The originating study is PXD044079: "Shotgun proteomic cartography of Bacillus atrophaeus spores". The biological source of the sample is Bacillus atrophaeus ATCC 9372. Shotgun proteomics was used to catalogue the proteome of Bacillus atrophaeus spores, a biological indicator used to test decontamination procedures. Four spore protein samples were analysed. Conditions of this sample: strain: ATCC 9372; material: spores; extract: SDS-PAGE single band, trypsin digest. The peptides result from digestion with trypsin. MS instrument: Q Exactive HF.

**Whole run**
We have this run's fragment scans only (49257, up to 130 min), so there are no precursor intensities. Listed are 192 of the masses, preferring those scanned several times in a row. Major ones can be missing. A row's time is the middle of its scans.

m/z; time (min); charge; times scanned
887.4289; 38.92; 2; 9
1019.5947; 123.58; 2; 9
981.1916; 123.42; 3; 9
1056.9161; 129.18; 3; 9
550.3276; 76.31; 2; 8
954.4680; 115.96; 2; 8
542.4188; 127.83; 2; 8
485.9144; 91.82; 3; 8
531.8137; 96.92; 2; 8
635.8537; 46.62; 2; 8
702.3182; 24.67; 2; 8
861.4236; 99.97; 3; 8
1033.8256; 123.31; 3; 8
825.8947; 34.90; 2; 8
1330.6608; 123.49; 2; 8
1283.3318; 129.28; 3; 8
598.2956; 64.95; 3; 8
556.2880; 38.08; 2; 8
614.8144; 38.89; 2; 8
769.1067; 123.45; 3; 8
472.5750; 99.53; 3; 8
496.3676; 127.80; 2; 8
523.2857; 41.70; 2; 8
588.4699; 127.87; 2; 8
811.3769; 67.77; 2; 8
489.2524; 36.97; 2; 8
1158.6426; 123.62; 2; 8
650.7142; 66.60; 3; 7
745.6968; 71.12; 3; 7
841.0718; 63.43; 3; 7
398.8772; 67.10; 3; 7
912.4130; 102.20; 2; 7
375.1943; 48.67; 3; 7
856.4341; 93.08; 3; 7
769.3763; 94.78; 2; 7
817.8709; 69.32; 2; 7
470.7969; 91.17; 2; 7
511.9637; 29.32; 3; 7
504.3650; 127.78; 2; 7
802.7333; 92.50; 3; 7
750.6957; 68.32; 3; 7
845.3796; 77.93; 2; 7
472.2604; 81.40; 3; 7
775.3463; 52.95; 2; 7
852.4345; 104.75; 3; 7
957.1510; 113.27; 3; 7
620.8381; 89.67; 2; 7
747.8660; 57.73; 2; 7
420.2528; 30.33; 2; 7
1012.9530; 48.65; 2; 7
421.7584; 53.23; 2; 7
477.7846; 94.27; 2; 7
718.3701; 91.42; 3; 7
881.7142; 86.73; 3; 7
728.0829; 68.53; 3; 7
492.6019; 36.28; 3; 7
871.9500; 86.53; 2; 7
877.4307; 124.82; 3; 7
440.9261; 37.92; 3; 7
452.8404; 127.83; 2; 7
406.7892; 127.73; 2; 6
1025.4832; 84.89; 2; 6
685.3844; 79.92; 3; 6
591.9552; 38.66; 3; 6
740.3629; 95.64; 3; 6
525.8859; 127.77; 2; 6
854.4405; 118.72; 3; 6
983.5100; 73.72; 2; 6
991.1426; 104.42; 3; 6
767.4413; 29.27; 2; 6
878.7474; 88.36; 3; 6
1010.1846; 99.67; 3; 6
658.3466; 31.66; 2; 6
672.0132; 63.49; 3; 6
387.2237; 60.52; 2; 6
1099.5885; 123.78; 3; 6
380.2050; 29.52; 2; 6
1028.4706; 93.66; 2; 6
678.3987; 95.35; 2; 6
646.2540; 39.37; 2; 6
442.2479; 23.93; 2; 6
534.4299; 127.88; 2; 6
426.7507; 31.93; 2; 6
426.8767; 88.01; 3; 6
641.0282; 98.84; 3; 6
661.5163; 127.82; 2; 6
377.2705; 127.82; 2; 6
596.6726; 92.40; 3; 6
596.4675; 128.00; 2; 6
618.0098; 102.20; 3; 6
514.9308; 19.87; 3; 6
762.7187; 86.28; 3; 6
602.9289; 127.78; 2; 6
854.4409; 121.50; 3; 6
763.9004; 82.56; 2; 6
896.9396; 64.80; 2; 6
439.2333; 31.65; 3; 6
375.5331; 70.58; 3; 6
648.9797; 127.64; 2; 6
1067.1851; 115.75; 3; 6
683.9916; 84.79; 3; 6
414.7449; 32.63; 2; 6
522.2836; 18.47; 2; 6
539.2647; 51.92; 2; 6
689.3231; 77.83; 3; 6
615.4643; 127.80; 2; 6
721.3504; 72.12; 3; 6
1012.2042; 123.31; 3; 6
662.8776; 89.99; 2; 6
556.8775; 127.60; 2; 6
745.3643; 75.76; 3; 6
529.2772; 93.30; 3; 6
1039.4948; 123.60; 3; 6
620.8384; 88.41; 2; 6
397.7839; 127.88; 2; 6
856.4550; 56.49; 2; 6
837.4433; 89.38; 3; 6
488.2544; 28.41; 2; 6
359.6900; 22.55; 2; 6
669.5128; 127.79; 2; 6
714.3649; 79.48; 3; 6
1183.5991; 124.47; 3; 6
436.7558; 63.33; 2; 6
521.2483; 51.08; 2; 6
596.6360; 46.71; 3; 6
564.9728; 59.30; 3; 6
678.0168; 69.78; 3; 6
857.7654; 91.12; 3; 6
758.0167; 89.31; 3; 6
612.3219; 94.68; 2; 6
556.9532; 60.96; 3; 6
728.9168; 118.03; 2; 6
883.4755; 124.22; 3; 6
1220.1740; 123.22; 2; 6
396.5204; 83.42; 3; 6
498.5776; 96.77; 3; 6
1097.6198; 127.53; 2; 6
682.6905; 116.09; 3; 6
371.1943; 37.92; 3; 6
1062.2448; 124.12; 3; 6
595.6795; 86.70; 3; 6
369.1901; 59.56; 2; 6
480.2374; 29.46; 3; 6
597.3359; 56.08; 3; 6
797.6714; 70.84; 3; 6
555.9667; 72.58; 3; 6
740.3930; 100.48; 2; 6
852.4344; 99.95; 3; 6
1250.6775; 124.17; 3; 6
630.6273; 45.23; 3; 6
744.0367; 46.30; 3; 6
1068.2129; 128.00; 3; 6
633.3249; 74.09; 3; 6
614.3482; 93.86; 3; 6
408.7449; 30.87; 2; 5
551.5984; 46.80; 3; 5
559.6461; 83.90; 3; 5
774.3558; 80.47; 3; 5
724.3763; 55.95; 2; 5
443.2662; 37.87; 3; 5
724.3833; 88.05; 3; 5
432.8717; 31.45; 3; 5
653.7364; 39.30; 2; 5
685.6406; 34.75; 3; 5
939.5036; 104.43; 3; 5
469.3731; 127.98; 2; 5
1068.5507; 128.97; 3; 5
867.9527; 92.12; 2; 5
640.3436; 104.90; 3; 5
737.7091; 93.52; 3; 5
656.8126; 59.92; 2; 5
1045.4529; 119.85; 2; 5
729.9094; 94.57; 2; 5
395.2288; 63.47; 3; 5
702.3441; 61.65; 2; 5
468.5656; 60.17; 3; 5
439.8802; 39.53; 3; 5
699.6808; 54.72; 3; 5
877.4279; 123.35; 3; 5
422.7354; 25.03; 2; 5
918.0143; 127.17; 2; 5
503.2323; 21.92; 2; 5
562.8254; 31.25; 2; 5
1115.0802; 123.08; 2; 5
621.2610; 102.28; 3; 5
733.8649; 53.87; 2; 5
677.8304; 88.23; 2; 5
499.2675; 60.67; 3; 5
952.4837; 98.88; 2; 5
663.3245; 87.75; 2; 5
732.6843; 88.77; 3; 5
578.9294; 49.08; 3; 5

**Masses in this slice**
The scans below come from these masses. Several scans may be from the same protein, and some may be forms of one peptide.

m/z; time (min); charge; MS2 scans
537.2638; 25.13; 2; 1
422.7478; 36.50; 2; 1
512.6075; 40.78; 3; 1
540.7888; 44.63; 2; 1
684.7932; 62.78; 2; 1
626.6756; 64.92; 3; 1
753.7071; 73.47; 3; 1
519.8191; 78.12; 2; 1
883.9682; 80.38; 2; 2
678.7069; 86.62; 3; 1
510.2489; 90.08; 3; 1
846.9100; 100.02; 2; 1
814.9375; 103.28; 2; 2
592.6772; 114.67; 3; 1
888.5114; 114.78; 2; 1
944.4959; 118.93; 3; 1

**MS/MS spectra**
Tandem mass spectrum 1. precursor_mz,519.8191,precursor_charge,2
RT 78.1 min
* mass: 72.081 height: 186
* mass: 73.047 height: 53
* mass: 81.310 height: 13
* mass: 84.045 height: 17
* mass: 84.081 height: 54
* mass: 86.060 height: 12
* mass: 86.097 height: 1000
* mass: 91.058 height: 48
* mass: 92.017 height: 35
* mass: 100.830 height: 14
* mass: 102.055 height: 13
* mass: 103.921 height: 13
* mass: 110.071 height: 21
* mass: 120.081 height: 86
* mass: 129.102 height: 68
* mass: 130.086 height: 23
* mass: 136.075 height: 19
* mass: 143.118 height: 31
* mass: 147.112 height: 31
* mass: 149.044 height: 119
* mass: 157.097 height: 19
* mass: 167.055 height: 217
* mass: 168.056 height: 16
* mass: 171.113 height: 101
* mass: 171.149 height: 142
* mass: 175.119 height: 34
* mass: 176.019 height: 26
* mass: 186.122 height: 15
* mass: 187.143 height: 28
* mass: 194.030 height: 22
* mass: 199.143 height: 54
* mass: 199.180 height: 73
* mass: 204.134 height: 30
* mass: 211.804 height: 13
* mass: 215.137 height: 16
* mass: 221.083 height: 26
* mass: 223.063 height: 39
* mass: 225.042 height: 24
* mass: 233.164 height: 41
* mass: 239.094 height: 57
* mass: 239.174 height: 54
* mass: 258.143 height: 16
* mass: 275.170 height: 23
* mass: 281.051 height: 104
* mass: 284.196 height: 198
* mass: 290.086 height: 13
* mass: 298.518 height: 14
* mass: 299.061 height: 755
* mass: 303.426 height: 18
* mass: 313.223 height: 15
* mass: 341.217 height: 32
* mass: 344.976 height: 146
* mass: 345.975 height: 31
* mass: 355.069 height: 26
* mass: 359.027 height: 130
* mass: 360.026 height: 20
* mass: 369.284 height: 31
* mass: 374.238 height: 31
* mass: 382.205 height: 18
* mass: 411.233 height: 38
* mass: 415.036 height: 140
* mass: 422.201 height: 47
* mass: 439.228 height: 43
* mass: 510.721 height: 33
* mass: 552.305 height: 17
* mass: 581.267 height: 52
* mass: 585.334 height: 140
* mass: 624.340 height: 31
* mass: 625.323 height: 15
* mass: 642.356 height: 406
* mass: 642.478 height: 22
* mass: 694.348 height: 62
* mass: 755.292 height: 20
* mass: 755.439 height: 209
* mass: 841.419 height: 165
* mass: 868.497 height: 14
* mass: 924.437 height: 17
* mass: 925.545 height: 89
Suggested sequence: IGIIGPNGIGK, probability 0.99
Source protein: ABC protein involved in RecA-independent precise excision of transposons (BATR1942_01285, A0ABN3Z5H3)
What each peak is:
y1 +K 147.112
y2 +G 204.134
y4 +GI 374.238
y6 +PN 585.334
y7 +G 642.356
y8 +I 755.439
y10 +GI 925.545
b2 +IG 171.113
b3 +I 284.196
y1-H2O 129.102
y1-NH3 130.086
y2-H2O 186.122
y7-NH3 625.323
a2 143.118
GIIG internal 341.217
IGPN internal 382.205
PNGIG internal 439.228
immonium K-NH3 84.081
immonium L/I 86.097

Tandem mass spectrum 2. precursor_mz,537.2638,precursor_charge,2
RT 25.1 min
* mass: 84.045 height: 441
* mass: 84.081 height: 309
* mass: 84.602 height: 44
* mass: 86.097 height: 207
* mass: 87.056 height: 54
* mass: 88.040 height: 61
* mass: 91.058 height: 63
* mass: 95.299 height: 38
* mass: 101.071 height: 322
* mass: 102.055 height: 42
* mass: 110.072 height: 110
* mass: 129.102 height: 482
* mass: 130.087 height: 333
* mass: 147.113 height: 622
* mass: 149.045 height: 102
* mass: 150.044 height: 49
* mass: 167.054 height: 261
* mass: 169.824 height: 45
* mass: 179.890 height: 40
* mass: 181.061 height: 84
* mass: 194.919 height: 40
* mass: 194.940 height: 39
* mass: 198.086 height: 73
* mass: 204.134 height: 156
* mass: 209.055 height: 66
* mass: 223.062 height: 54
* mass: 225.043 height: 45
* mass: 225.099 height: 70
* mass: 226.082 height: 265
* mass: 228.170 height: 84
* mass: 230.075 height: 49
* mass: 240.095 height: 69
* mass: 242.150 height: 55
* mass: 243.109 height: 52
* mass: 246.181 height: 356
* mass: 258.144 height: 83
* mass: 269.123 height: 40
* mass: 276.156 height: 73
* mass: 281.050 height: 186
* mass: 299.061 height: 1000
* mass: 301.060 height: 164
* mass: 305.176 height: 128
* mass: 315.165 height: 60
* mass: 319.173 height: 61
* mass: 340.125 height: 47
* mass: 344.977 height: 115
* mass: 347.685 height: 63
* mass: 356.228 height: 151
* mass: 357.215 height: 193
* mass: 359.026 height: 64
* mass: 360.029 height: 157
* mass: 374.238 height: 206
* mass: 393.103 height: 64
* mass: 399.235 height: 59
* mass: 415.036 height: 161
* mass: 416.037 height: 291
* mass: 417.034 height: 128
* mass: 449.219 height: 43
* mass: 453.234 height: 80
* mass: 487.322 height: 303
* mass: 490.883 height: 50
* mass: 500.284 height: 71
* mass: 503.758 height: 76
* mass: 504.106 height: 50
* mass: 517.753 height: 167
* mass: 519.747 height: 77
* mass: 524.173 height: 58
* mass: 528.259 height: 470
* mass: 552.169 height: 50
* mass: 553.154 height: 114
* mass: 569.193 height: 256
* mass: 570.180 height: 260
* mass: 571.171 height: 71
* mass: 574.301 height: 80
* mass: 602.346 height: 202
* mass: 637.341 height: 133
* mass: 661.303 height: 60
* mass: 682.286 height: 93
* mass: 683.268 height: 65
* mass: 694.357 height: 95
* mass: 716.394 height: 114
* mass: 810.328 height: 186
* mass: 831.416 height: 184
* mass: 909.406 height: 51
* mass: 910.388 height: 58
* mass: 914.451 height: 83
Suggested sequence: QNDNDIQVK, probability 0.99
Source protein: Anti-sigma factor antagonist (BATR1942_21095, A0ABM5M601)
What each peak is:
y1 +K 147.113
y2 +V 246.181
y3 +Q 374.238
y4 +I 487.322
y5 +D 602.346
y6 +N 716.394
y7 +D 831.416
b2 +QN 243.109
y1-H2O 129.102
y1-NH3 130.087
y2-H2O 228.170
y3-H2O 356.228
y3-NH3 357.215
b2-H2O 225.099
b2-NH3 226.082
b3-H2O 340.125
b5-H2O 569.193
b5-NH3 570.180
b6-H2O 682.286
b6-NH3 683.268
b7-H2O 810.328
b8-H2O 909.406
b8-NH3 910.388
a1 101.071
parent-H2O++ 528.259
ND internal 230.075
IQ internal 242.150
immonium Q-NH3 84.045
immonium K-NH3 84.081
immonium L/I 86.097
immonium N 87.056
immonium D 88.040

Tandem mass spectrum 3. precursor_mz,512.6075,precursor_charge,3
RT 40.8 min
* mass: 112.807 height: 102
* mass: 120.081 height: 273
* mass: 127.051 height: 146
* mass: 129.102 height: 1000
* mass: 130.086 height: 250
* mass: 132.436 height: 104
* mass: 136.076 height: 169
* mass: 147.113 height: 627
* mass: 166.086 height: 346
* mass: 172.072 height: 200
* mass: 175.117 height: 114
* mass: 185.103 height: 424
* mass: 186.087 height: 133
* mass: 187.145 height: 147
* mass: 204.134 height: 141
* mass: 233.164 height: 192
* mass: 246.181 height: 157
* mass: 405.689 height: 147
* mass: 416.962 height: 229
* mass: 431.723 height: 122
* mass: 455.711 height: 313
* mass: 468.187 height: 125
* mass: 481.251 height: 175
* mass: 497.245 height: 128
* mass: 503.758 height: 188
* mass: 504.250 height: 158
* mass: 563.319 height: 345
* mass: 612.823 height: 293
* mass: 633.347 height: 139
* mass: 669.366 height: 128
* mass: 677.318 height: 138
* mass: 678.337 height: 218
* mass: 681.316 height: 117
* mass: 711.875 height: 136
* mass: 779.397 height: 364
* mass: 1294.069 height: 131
Suggested sequence: GNVKDYLQKDEVK, probability 0.90
Source protein: Nucleotidyltransferase domain-containing protein (BATR1942_20235, A0ABN3ZMH6)
What each peak is:
y1 +K 147.113
y2 +V 246.181
y10++ 633.347
b2 +GN 172.072
b6 677.318
y1-H2O 129.102
y1-NH3 130.086
immonium Y 136.076

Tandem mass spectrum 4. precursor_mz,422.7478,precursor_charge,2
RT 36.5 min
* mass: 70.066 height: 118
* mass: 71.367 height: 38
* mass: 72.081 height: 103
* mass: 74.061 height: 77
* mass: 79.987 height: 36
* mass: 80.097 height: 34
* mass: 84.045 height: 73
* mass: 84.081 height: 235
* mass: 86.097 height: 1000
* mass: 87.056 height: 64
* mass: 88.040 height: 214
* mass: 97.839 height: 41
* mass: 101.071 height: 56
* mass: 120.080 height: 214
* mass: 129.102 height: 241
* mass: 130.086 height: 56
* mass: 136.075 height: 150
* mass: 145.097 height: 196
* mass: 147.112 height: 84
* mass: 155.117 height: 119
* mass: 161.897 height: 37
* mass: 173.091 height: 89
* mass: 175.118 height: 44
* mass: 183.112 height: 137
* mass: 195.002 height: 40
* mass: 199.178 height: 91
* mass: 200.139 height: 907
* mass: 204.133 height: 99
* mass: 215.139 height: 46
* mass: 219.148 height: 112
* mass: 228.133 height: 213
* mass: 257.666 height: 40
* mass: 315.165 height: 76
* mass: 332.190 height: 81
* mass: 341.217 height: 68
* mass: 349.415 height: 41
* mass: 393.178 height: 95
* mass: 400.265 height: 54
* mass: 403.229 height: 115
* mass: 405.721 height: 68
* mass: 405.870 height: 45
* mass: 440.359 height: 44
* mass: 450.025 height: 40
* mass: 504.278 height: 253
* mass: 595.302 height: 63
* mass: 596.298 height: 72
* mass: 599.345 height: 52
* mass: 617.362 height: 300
Suggested sequence: NLLTAQGK, probability 0.99
Source protein: ABC protein involved in RecA-independent precise excision of transposons (BATR1942_01285, A0ABN3Z5H3)
What each peak is:
y1 +K 147.112
y2 +G 204.133
y3 +Q 332.190
y4 +A 403.229
y5 +T 504.278
y6 +L 617.362
b2 +NL 228.133
b3 +L 341.217
y1-H2O 129.102
y1-NH3 130.086
y3-NH3 315.165
y6-H2O 599.345
a1 87.056
a2 200.139
TA-CO internal 145.097
TA internal 173.091
LT internal 215.139
immonium T 74.061
immonium Q-NH3 84.045
immonium K-NH3 84.081
immonium L/I 86.097
immonium Q 101.071

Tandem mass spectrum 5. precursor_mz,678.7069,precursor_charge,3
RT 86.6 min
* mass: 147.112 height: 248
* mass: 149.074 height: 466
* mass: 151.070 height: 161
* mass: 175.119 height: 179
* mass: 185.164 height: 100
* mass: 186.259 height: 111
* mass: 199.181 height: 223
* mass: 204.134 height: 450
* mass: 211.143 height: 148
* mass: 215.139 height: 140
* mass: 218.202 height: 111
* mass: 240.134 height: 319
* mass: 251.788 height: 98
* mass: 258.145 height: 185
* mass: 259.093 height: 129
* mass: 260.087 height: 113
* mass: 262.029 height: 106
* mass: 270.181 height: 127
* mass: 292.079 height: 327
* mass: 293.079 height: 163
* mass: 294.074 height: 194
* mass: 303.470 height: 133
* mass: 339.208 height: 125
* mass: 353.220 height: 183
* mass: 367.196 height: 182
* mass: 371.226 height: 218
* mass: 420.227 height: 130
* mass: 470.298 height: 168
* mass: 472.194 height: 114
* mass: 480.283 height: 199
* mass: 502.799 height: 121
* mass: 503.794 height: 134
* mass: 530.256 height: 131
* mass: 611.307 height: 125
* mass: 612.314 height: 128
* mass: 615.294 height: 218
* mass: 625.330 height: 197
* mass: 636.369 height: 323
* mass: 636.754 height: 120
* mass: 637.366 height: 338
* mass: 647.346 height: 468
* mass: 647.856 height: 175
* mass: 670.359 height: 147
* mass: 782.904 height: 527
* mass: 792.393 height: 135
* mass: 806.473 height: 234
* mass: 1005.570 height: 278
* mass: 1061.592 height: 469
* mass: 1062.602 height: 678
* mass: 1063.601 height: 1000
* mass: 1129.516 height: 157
Suggested sequence: EKLVPLAEQGADIHIC[Carbamidomethyl]LK, probability 0.90
Source protein: Anti-sigma factor antagonist (BATR1942_21095, A0ABM5M601)
What each peak is:
y1 +K 147.112
y3 +C[Carbamidomethyl]L 420.227
y5 +HI 670.359
y14++ 782.904
b2 +EK 258.145
b3 +L 371.226
b4 +V 470.298
b2-H2O 240.134
b3-H2O 353.220

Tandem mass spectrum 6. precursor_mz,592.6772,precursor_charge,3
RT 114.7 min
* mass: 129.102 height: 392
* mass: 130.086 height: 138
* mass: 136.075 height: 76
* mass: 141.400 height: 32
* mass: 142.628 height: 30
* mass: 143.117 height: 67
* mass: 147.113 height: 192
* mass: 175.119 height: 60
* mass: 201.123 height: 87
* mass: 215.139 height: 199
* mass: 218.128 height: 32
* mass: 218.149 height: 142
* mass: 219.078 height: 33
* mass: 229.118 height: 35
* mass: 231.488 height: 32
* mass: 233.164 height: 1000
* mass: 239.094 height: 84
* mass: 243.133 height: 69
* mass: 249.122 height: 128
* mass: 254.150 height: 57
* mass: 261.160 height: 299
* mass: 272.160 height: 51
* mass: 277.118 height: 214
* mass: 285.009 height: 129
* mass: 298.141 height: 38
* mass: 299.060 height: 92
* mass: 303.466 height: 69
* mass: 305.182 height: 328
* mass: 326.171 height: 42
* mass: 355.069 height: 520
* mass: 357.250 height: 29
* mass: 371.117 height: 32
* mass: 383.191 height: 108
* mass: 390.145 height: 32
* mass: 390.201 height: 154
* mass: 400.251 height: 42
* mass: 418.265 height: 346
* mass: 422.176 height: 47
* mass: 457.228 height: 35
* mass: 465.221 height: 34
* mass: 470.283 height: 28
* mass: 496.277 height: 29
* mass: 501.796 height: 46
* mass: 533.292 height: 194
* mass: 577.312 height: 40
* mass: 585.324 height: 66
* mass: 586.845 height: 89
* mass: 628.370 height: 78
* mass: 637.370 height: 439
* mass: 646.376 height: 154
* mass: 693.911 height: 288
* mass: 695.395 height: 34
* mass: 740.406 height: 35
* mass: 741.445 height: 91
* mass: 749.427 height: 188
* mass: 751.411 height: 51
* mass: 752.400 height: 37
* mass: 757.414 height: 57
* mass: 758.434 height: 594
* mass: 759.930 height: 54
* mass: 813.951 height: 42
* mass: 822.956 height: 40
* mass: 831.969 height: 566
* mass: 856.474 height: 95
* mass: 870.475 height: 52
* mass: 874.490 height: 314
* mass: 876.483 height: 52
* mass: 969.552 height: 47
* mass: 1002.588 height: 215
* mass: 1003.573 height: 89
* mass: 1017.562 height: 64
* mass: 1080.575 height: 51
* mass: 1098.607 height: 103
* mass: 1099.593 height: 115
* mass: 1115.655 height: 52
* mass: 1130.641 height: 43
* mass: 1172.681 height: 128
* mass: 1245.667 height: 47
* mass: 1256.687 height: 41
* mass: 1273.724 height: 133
Suggested sequence: LFEITGLKDIIDISAK, probability 0.99
Source protein: Anti-sigma factor antagonist (BATR1942_21095, A0ABM5M601)
What each peak is:
y1 +K 147.113
y2 +A 218.149
y3 +S 305.182
y4 +I 418.265
y5 +D 533.292
y6 +I 646.376
y8 +DI 874.490
y9 +K 1002.588
y9++ 501.796
y10 +L 1115.655
y11 +G 1172.681
y11++ 586.845
y12 +T 1273.724
y12++ 637.370
y13++ +I 693.911
y14++ +E 758.434
y15++ +F 831.969
b2 +LF 261.160
b3 +E 390.201
b9 1017.562
b10 +I 1130.641
y1-H2O 129.102
y1-NH3 130.086
y2-NH3 201.123
y4-H2O 400.251
y6-H2O 628.370
y7-H2O 741.445
y8-H2O 856.474
y14-H2O++ 749.427
y15-H2O++ 822.956
a2 233.164
IT internal 215.139
DI internal 229.118
EI internal 243.133
FE-CO internal 249.122
ITG-H2O internal 254.150
ITG internal 272.160
FE internal 277.118
DIID internal 457.228

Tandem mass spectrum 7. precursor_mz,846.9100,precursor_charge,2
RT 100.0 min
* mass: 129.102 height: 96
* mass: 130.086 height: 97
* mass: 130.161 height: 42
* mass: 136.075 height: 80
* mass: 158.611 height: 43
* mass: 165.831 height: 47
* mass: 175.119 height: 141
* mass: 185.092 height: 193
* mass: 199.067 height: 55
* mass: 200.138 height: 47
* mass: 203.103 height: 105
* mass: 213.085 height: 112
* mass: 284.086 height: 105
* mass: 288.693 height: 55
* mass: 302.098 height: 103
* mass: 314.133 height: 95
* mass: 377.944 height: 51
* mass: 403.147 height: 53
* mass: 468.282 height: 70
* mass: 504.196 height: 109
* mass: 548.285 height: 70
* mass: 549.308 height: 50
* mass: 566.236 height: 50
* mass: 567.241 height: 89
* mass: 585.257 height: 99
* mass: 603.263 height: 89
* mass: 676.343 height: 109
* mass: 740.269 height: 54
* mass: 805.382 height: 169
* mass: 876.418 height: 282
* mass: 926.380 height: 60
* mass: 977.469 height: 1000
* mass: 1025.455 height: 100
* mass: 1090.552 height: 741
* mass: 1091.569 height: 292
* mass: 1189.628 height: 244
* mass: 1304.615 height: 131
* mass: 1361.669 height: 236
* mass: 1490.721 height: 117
Suggested sequence: TTEGDVITAEQMLER, probability 0.99
Source protein: ABC protein involved in RecA-independent precise excision of transposons (BATR1942_01285, A0ABN3Z5H3)
What each peak is:
y1 +R 175.119
y4 +MLE 548.285
y5 +Q 676.343
y6 +E 805.382
y7 +A 876.418
y8 +T 977.469
y9 +I 1090.552
y10 +V 1189.628
y12 +GD 1361.669
y13 +E 1490.721
b2 +TT 203.103
b5 +EGD 504.196
b6 +V 603.263
b2-H2O 185.092
b3-H2O 314.133
b6-H2O 585.257
EGD-H2O internal 284.086
EGD internal 302.098
TEGD internal 403.147

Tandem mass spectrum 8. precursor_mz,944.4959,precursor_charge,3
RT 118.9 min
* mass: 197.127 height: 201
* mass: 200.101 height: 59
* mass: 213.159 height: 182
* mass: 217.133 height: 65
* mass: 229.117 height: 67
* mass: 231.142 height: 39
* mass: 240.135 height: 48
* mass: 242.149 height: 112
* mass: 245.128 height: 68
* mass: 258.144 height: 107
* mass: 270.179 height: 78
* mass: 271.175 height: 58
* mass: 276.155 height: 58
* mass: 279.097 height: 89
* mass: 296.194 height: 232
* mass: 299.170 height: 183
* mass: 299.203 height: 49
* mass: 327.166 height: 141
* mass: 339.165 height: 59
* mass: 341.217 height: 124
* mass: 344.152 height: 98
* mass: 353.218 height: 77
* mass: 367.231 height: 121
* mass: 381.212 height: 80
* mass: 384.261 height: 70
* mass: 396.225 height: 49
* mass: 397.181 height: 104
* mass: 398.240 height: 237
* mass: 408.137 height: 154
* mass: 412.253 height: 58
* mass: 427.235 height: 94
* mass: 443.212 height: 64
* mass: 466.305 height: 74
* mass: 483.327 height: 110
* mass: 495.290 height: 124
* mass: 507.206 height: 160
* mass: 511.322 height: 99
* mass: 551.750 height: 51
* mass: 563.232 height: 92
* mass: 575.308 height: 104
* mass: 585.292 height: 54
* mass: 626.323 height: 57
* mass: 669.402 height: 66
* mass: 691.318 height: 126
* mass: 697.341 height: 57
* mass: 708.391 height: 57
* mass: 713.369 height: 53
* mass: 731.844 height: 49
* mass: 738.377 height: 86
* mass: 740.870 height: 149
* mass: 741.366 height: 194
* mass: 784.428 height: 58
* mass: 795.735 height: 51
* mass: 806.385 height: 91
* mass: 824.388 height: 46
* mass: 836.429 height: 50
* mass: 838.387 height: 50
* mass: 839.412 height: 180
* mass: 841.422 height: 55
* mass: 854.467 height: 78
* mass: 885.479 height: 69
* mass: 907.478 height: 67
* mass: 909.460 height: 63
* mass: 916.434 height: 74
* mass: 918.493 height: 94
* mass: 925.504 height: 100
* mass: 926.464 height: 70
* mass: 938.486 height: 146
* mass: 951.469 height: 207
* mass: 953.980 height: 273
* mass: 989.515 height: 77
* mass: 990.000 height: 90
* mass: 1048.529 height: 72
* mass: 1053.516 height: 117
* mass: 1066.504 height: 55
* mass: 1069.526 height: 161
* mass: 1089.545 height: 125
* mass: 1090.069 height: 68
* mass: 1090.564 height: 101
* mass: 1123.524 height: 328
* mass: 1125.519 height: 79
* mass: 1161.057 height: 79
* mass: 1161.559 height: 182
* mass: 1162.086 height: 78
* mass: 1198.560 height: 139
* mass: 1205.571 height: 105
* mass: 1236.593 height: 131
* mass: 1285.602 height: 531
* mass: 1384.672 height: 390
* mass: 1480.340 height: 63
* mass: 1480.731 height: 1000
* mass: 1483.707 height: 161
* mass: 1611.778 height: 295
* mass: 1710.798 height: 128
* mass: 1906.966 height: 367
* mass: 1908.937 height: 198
Suggested sequence: VLQGIGSAGAAPVVMPFIGDLFKGDDEK, probability 0.99
Source protein: Multidrug resistance protein (BATR1942_06220, A0ABM5LWE1)
What each peak is:
y2 +EK 276.155
y5 +GDD 563.232
y6 +K 691.318
y7 +F 838.387
y8 +L 951.469
y9 +D 1066.504
y10 +G 1123.524
y11 +I 1236.593
y13 +PF 1480.731
y13++ 740.870
y14 +M 1611.778
y14++ 806.385
y17 +PVV 1906.966
y17++ 953.980
y18++ +A 989.515
y20++ +GA 1053.516
y23++ +GSA 1161.057
b2 +VL 213.159
b3 +Q 341.217
b4 +G 398.240
b5 +I 511.322
b10 854.467
b11 +A 925.504
y2-H2O 258.144
b4-NH3 381.212
b8-H2O 708.391
a5 483.327
parent-H2O+++ 938.486
AGA internal 200.101
AAP internal 240.135
PVV internal 296.194
LQG internal 299.170
APVV internal 367.231
LQGI internal 412.253
PVVM internal 427.235
y13++ isotope 741.366
y23++ isotope 1161.559

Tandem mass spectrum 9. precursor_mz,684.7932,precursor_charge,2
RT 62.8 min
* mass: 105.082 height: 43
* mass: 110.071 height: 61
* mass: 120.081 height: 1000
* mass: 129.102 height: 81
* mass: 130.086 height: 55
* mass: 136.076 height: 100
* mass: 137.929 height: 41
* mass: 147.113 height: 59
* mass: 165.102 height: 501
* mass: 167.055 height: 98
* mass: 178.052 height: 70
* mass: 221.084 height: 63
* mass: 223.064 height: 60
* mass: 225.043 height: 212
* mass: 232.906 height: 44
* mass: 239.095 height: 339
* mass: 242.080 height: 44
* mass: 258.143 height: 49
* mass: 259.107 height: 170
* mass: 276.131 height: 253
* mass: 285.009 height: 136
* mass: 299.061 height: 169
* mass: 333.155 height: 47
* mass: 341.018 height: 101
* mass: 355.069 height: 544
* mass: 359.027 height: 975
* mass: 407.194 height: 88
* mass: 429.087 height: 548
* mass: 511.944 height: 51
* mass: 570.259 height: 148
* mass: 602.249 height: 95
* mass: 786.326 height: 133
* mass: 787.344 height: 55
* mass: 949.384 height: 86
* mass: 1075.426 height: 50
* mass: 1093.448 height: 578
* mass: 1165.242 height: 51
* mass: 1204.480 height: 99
Suggested sequence: FQGSYSEYMEK, probability 0.99
Source protein: ABC protein involved in RecA-independent precise excision of transposons (BATR1942_01285, A0ABN3Z5H3)
What each peak is:
y1 +K 147.113
y3 +ME 407.194
y4 +Y 570.259
y6 +SE 786.326
y7 +Y 949.384
b2 +FQ 276.131
b3 +G 333.155
b9 1093.448
y1-H2O 129.102
y1-NH3 130.086
y2-H2O 258.143
y10-H2O++ 602.249
b2-NH3 259.107
b9-H2O 1075.426
b10-H2O 1204.480
immonium F 120.081
immonium Y 136.076

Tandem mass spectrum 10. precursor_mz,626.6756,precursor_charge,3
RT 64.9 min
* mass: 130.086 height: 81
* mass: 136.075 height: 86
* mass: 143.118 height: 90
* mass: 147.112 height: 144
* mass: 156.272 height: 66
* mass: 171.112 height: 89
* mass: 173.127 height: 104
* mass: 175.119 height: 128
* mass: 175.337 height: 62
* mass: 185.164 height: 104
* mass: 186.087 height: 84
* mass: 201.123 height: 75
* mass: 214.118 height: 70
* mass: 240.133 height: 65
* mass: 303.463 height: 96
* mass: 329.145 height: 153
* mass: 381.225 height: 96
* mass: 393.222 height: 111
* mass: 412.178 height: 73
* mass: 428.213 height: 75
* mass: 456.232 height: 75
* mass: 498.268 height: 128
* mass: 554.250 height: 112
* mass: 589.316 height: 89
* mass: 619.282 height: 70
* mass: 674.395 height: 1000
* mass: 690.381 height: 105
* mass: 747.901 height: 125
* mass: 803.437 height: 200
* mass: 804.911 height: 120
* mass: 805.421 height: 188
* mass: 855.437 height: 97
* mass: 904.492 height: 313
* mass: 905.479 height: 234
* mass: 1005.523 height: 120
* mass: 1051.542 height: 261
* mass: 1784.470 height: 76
Suggested sequence: LGVNDVTKPVHELSGGQK, probability 0.90
Source protein: ABC protein involved in RecA-independent precise excision of transposons (BATR1942_01285, A0ABN3Z5H3)
What each peak is:
y1 +K 147.112
y6 589.316
y8 +HE 855.437
y8++ 428.213
y10 +PV 1051.542
y13++ +VTK 690.381
y14++ +D 747.901
y15++ +N 804.911
b2 +LG 171.112
y1-NH3 130.086
a2 143.118
VND internal 329.145

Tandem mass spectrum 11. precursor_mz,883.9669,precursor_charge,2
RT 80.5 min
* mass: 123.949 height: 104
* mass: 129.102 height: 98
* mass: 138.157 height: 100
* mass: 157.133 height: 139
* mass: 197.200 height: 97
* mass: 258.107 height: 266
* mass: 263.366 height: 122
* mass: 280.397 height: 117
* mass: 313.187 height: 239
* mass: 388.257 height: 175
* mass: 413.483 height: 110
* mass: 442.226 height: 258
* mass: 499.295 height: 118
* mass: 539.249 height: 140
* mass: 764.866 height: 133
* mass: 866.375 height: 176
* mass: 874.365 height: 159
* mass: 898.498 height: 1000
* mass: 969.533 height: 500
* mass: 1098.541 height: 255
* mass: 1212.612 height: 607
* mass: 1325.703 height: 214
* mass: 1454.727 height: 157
Suggested sequence: ALQELNEAPENAVLQK, probability 0.90
Source protein: ABC protein involved in RecA-independent precise excision of transposons (BATR1942_01285, A0ABN3Z5H3)
What each peak is:
y3 +LQK 388.257
y8 898.498
y9 +A 969.533
y11 +NE 1212.612
y12 +L 1325.703
y13 +E 1454.727
b3 +ALQ 313.187
b4 +E 442.226
y1-H2O 129.102
a2 157.133
QE internal 258.107

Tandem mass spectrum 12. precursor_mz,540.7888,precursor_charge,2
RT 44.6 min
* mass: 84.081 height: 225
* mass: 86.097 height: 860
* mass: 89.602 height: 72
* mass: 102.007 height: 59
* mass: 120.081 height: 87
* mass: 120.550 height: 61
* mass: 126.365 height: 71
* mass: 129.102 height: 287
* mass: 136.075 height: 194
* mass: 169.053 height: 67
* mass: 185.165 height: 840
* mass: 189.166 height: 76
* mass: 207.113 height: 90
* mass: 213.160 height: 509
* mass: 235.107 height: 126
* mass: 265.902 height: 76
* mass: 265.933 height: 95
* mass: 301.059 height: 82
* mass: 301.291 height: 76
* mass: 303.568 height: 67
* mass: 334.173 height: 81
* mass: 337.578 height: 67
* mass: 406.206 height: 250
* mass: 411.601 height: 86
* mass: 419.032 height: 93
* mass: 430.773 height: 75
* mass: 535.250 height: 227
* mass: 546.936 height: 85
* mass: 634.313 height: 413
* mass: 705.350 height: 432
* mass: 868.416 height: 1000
Suggested sequence: IVYAVESGSR, probability 0.99
Source protein: Nucleotidyltransferase domain-containing protein (BATR1942_20235, A0ABN3ZMH6)
What each peak is:
y4 406.206
y5 +E 535.250
y6 +V 634.313
y7 +A 705.350
y8 +Y 868.416
b2 +IV 213.160
a2 185.165
YA-CO internal 207.113
YA internal 235.107
immonium L/I 86.097
immonium Y 136.075

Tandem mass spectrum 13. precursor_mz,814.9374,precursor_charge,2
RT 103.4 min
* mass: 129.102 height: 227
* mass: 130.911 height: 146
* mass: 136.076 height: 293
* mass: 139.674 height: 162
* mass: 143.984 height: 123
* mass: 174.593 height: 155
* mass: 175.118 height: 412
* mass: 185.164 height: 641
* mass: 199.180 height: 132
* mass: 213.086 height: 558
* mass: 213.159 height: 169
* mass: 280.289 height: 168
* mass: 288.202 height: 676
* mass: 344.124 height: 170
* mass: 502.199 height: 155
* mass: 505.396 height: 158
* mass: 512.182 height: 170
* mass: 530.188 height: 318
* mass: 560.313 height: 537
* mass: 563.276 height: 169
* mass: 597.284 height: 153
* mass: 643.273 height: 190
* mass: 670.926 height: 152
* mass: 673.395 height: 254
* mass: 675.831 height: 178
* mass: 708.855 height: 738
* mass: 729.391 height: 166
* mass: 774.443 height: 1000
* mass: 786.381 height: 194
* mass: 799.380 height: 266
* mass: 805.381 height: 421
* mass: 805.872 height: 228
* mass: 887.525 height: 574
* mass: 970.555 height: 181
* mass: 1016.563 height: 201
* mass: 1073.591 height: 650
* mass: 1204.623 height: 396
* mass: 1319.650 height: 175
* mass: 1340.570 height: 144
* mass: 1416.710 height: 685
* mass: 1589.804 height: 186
Suggested sequence: VIPDMGEITIGQTVR, probability 0.99
Source protein: ABC protein involved in RecA-independent precise excision of transposons (BATR1942_01285, A0ABN3Z5H3)
What each peak is:
y1 +R 175.118
y5 560.313
y6 +I 673.395
y7 +T 774.443
y8 +I 887.525
y9 +E 1016.563
y10 +G 1073.591
y11 +M 1204.623
y12 +D 1319.650
y13 +P 1416.710
y13++ 708.855
b2 +VI 213.159
a2 185.164
PD internal 213.086
PDM internal 344.124
PDMGE internal 530.188
PDMGEI internal 643.273

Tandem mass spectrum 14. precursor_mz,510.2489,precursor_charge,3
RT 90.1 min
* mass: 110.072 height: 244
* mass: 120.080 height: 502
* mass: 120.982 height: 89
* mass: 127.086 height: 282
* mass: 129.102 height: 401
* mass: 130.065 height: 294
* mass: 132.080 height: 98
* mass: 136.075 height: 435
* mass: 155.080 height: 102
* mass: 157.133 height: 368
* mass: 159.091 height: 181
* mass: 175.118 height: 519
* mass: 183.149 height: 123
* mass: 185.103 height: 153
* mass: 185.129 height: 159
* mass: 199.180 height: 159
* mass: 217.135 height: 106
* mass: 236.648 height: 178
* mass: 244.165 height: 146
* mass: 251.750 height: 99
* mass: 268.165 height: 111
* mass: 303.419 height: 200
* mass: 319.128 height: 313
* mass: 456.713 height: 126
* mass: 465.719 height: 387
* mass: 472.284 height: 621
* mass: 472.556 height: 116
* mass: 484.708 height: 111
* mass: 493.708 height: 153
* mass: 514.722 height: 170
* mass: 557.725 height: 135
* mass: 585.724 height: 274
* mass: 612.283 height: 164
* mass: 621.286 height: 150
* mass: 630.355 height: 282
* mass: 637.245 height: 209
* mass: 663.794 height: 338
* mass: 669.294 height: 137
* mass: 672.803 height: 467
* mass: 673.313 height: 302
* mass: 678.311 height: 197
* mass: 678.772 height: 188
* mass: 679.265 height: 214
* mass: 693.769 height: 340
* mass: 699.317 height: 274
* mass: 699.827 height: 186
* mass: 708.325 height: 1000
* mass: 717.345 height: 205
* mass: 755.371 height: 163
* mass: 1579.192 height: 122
Suggested sequence: IAGEIDVYSAPSLR with a calcium ion in place of two protons (+37.947 Da); the site is not settled, probability 0.40; alternatively something else, probability 0.60
Source protein: Anti-sigma factor antagonist (BATR1942_21095, A0ABM5M601), if the peptide is right
What each peak is:
y1 +R 175.118
y4 +PSL 472.284
y4++ 236.648
y6 +SA 630.355
y12++ 672.803
y13++ +A 708.325
y13+++ 472.556
b2 +IA 185.129
b6 637.245
y12-H2O++ 663.794
y13-H2O++ 699.317
y13-NH3++ 699.827
a2 157.133
immonium Y 136.075

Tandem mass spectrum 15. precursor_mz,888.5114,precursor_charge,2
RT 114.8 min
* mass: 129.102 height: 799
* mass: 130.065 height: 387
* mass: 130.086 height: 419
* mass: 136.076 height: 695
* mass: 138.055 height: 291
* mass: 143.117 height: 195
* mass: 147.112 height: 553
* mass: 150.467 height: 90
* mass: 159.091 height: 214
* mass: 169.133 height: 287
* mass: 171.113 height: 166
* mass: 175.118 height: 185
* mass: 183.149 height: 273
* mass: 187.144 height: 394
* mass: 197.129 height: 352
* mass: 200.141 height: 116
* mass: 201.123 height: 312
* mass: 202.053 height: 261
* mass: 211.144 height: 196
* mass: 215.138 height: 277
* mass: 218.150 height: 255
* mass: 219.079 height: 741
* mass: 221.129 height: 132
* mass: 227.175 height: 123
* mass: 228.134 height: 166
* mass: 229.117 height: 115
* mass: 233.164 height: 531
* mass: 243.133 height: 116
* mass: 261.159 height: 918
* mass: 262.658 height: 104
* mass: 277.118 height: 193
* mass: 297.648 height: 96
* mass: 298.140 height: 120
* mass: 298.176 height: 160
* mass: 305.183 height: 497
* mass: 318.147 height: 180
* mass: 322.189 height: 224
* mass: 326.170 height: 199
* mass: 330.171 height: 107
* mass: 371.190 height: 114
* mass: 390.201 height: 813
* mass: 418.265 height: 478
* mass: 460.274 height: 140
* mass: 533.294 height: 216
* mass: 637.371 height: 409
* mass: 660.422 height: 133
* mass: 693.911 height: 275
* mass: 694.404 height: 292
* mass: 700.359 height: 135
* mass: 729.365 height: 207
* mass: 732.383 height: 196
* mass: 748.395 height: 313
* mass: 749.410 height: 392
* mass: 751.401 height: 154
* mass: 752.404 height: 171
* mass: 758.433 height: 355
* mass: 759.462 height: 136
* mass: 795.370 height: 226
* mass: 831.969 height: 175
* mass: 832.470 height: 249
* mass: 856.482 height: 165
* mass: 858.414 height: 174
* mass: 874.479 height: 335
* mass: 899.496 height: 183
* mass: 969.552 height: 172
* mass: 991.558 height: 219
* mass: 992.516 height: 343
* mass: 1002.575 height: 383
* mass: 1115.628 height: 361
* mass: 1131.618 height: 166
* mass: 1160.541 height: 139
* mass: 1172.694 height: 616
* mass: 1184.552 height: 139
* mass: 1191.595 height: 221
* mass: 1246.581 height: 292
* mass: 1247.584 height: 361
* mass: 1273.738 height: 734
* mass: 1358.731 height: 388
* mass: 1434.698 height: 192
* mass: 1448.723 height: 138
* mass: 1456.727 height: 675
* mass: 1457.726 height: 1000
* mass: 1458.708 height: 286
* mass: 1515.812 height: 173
Same neutral mass as scan 6, in a different charge state and at about the same time. Shared peaks include scan 6's y8, y9, y11, y12, y12++, y13++, y14++ and y15++.
Suggested sequence: LFEITGLKDIIDISAK, probability 0.99
Source protein: Anti-sigma factor antagonist (BATR1942_21095, A0ABM5M601)
What each peak is:
y1 +K 147.112
y2 +A 218.150
y3 +S 305.183
y4 +I 418.265
y5 +D 533.294
y7 +II 759.462
y8 +D 874.479
y9 +K 1002.575
y11 +GL 1172.694
y12 +T 1273.738
y12++ 637.371
y13++ +I 693.911
y14++ +E 758.433
y15++ +F 831.969
b2 +LF 261.159
b3 +E 390.201
y1-H2O 129.102
y1-NH3 130.086
y2-NH3 201.123
y8-H2O 856.482
a2 233.164
y15++ isotope 832.470

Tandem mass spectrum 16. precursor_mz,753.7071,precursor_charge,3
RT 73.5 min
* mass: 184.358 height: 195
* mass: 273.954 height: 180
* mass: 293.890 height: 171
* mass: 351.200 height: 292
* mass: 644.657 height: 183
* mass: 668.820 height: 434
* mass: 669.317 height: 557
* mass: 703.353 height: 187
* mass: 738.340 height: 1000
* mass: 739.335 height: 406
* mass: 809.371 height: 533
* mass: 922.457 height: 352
Suggested sequence: LEEKHEQLEAEIAGAGSDFGK picked at isotope +1, probability 0.60; alternatively something else, probability 0.40
Source protein: ABC protein involved in RecA-independent precise excision of transposons (BATR1942_01285, A0ABN3Z5H3), if the peptide is right
What each peak is:
y3 +FGK 351.200
y8 738.340
y9 +A 809.371
y10 +I 922.457
b11++ 668.820
b11++ isotope 669.317

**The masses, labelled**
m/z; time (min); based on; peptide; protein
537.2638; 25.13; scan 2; QNDNDIQVK; Anti-sigma factor antagonist (A0ABM5M601)
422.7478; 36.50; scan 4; NLLTAQGK; ABC protein involved in RecA-independent precise excision of transposons (A0ABN3Z5H3)
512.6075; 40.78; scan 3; GNVKDYLQKDEVK; Nucleotidyltransferase domain-containing protein (A0ABN3ZMH6)
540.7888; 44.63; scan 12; IVYAVESGSR; Nucleotidyltransferase domain-containing protein (A0ABN3ZMH6)
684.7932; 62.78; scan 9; FQGSYSEYMEK; ABC protein involved in RecA-independent precise excision of transposons (A0ABN3Z5H3)
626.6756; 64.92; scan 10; LGVNDVTKPVHELSGGQK; ABC protein involved in RecA-independent precise excision of transposons (A0ABN3Z5H3)
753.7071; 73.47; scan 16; LEEKHEQLEAEIAGAGSDFGK picked at isotope +1 (uncertain); ABC protein involved in RecA-independent precise excision of transposons (A0ABN3Z5H3), if the peptide is right
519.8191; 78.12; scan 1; IGIIGPNGIGK; ABC protein involved in RecA-independent precise excision of transposons (A0ABN3Z5H3)
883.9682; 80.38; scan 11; ALQELNEAPENAVLQK; ABC protein involved in RecA-independent precise excision of transposons (A0ABN3Z5H3)
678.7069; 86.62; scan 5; EKLVPLAEQGADIHIC[Carbamidomethyl]LK; Anti-sigma factor antagonist (A0ABM5M601)
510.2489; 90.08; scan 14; IAGEIDVYSAPSLR, carrying a calcium ion in place of two protons (+37.947 Da) at an undetermined site (only a guess); Anti-sigma factor antagonist (A0ABM5M601), if the peptide is right
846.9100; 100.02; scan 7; TTEGDVITAEQMLER; ABC protein involved in RecA-independent precise excision of transposons (A0ABN3Z5H3)
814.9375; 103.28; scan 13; VIPDMGEITIGQTVR; ABC protein involved in RecA-independent precise excision of transposons (A0ABN3Z5H3)
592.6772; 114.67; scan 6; LFEITGLKDIIDISAK; Anti-sigma factor antagonist (A0ABM5M601)
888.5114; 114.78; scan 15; LFEITGLKDIIDISAK; Anti-sigma factor antagonist (A0ABM5M601)
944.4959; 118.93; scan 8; VLQGIGSAGAAPVVMPFIGDLFKGDDEK; Multidrug resistance protein (A0ABM5LWE1)

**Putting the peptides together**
- Scans 1, 4, 7, 9, 10, 11 and 13: 7 peptides of ABC protein involved in RecA-independent precise excision of transposons (BATR1942_01285, A0ABN3Z5H3). These scans cover residues 104-127, 147-164, 347-357, 368-382, 412-426 and 519-529 of its 629 residues. Scan 16 may belong here too.
- Scans 2, 5, 6 and 15: 3 peptides of Anti-sigma factor antagonist (BATR1942_21095, A0ABM5M601). These scans cover residues 9-17, 32-49 and 88-103 of its 109 residues. Scan 14 may belong here too.
- Scans 3 and 12: 2 peptides of Nucleotidyltransferase domain-containing protein (BATR1942_20235, A0ABN3ZMH6). These scans cover residues 20-29 and 135-147 of its 257 residues.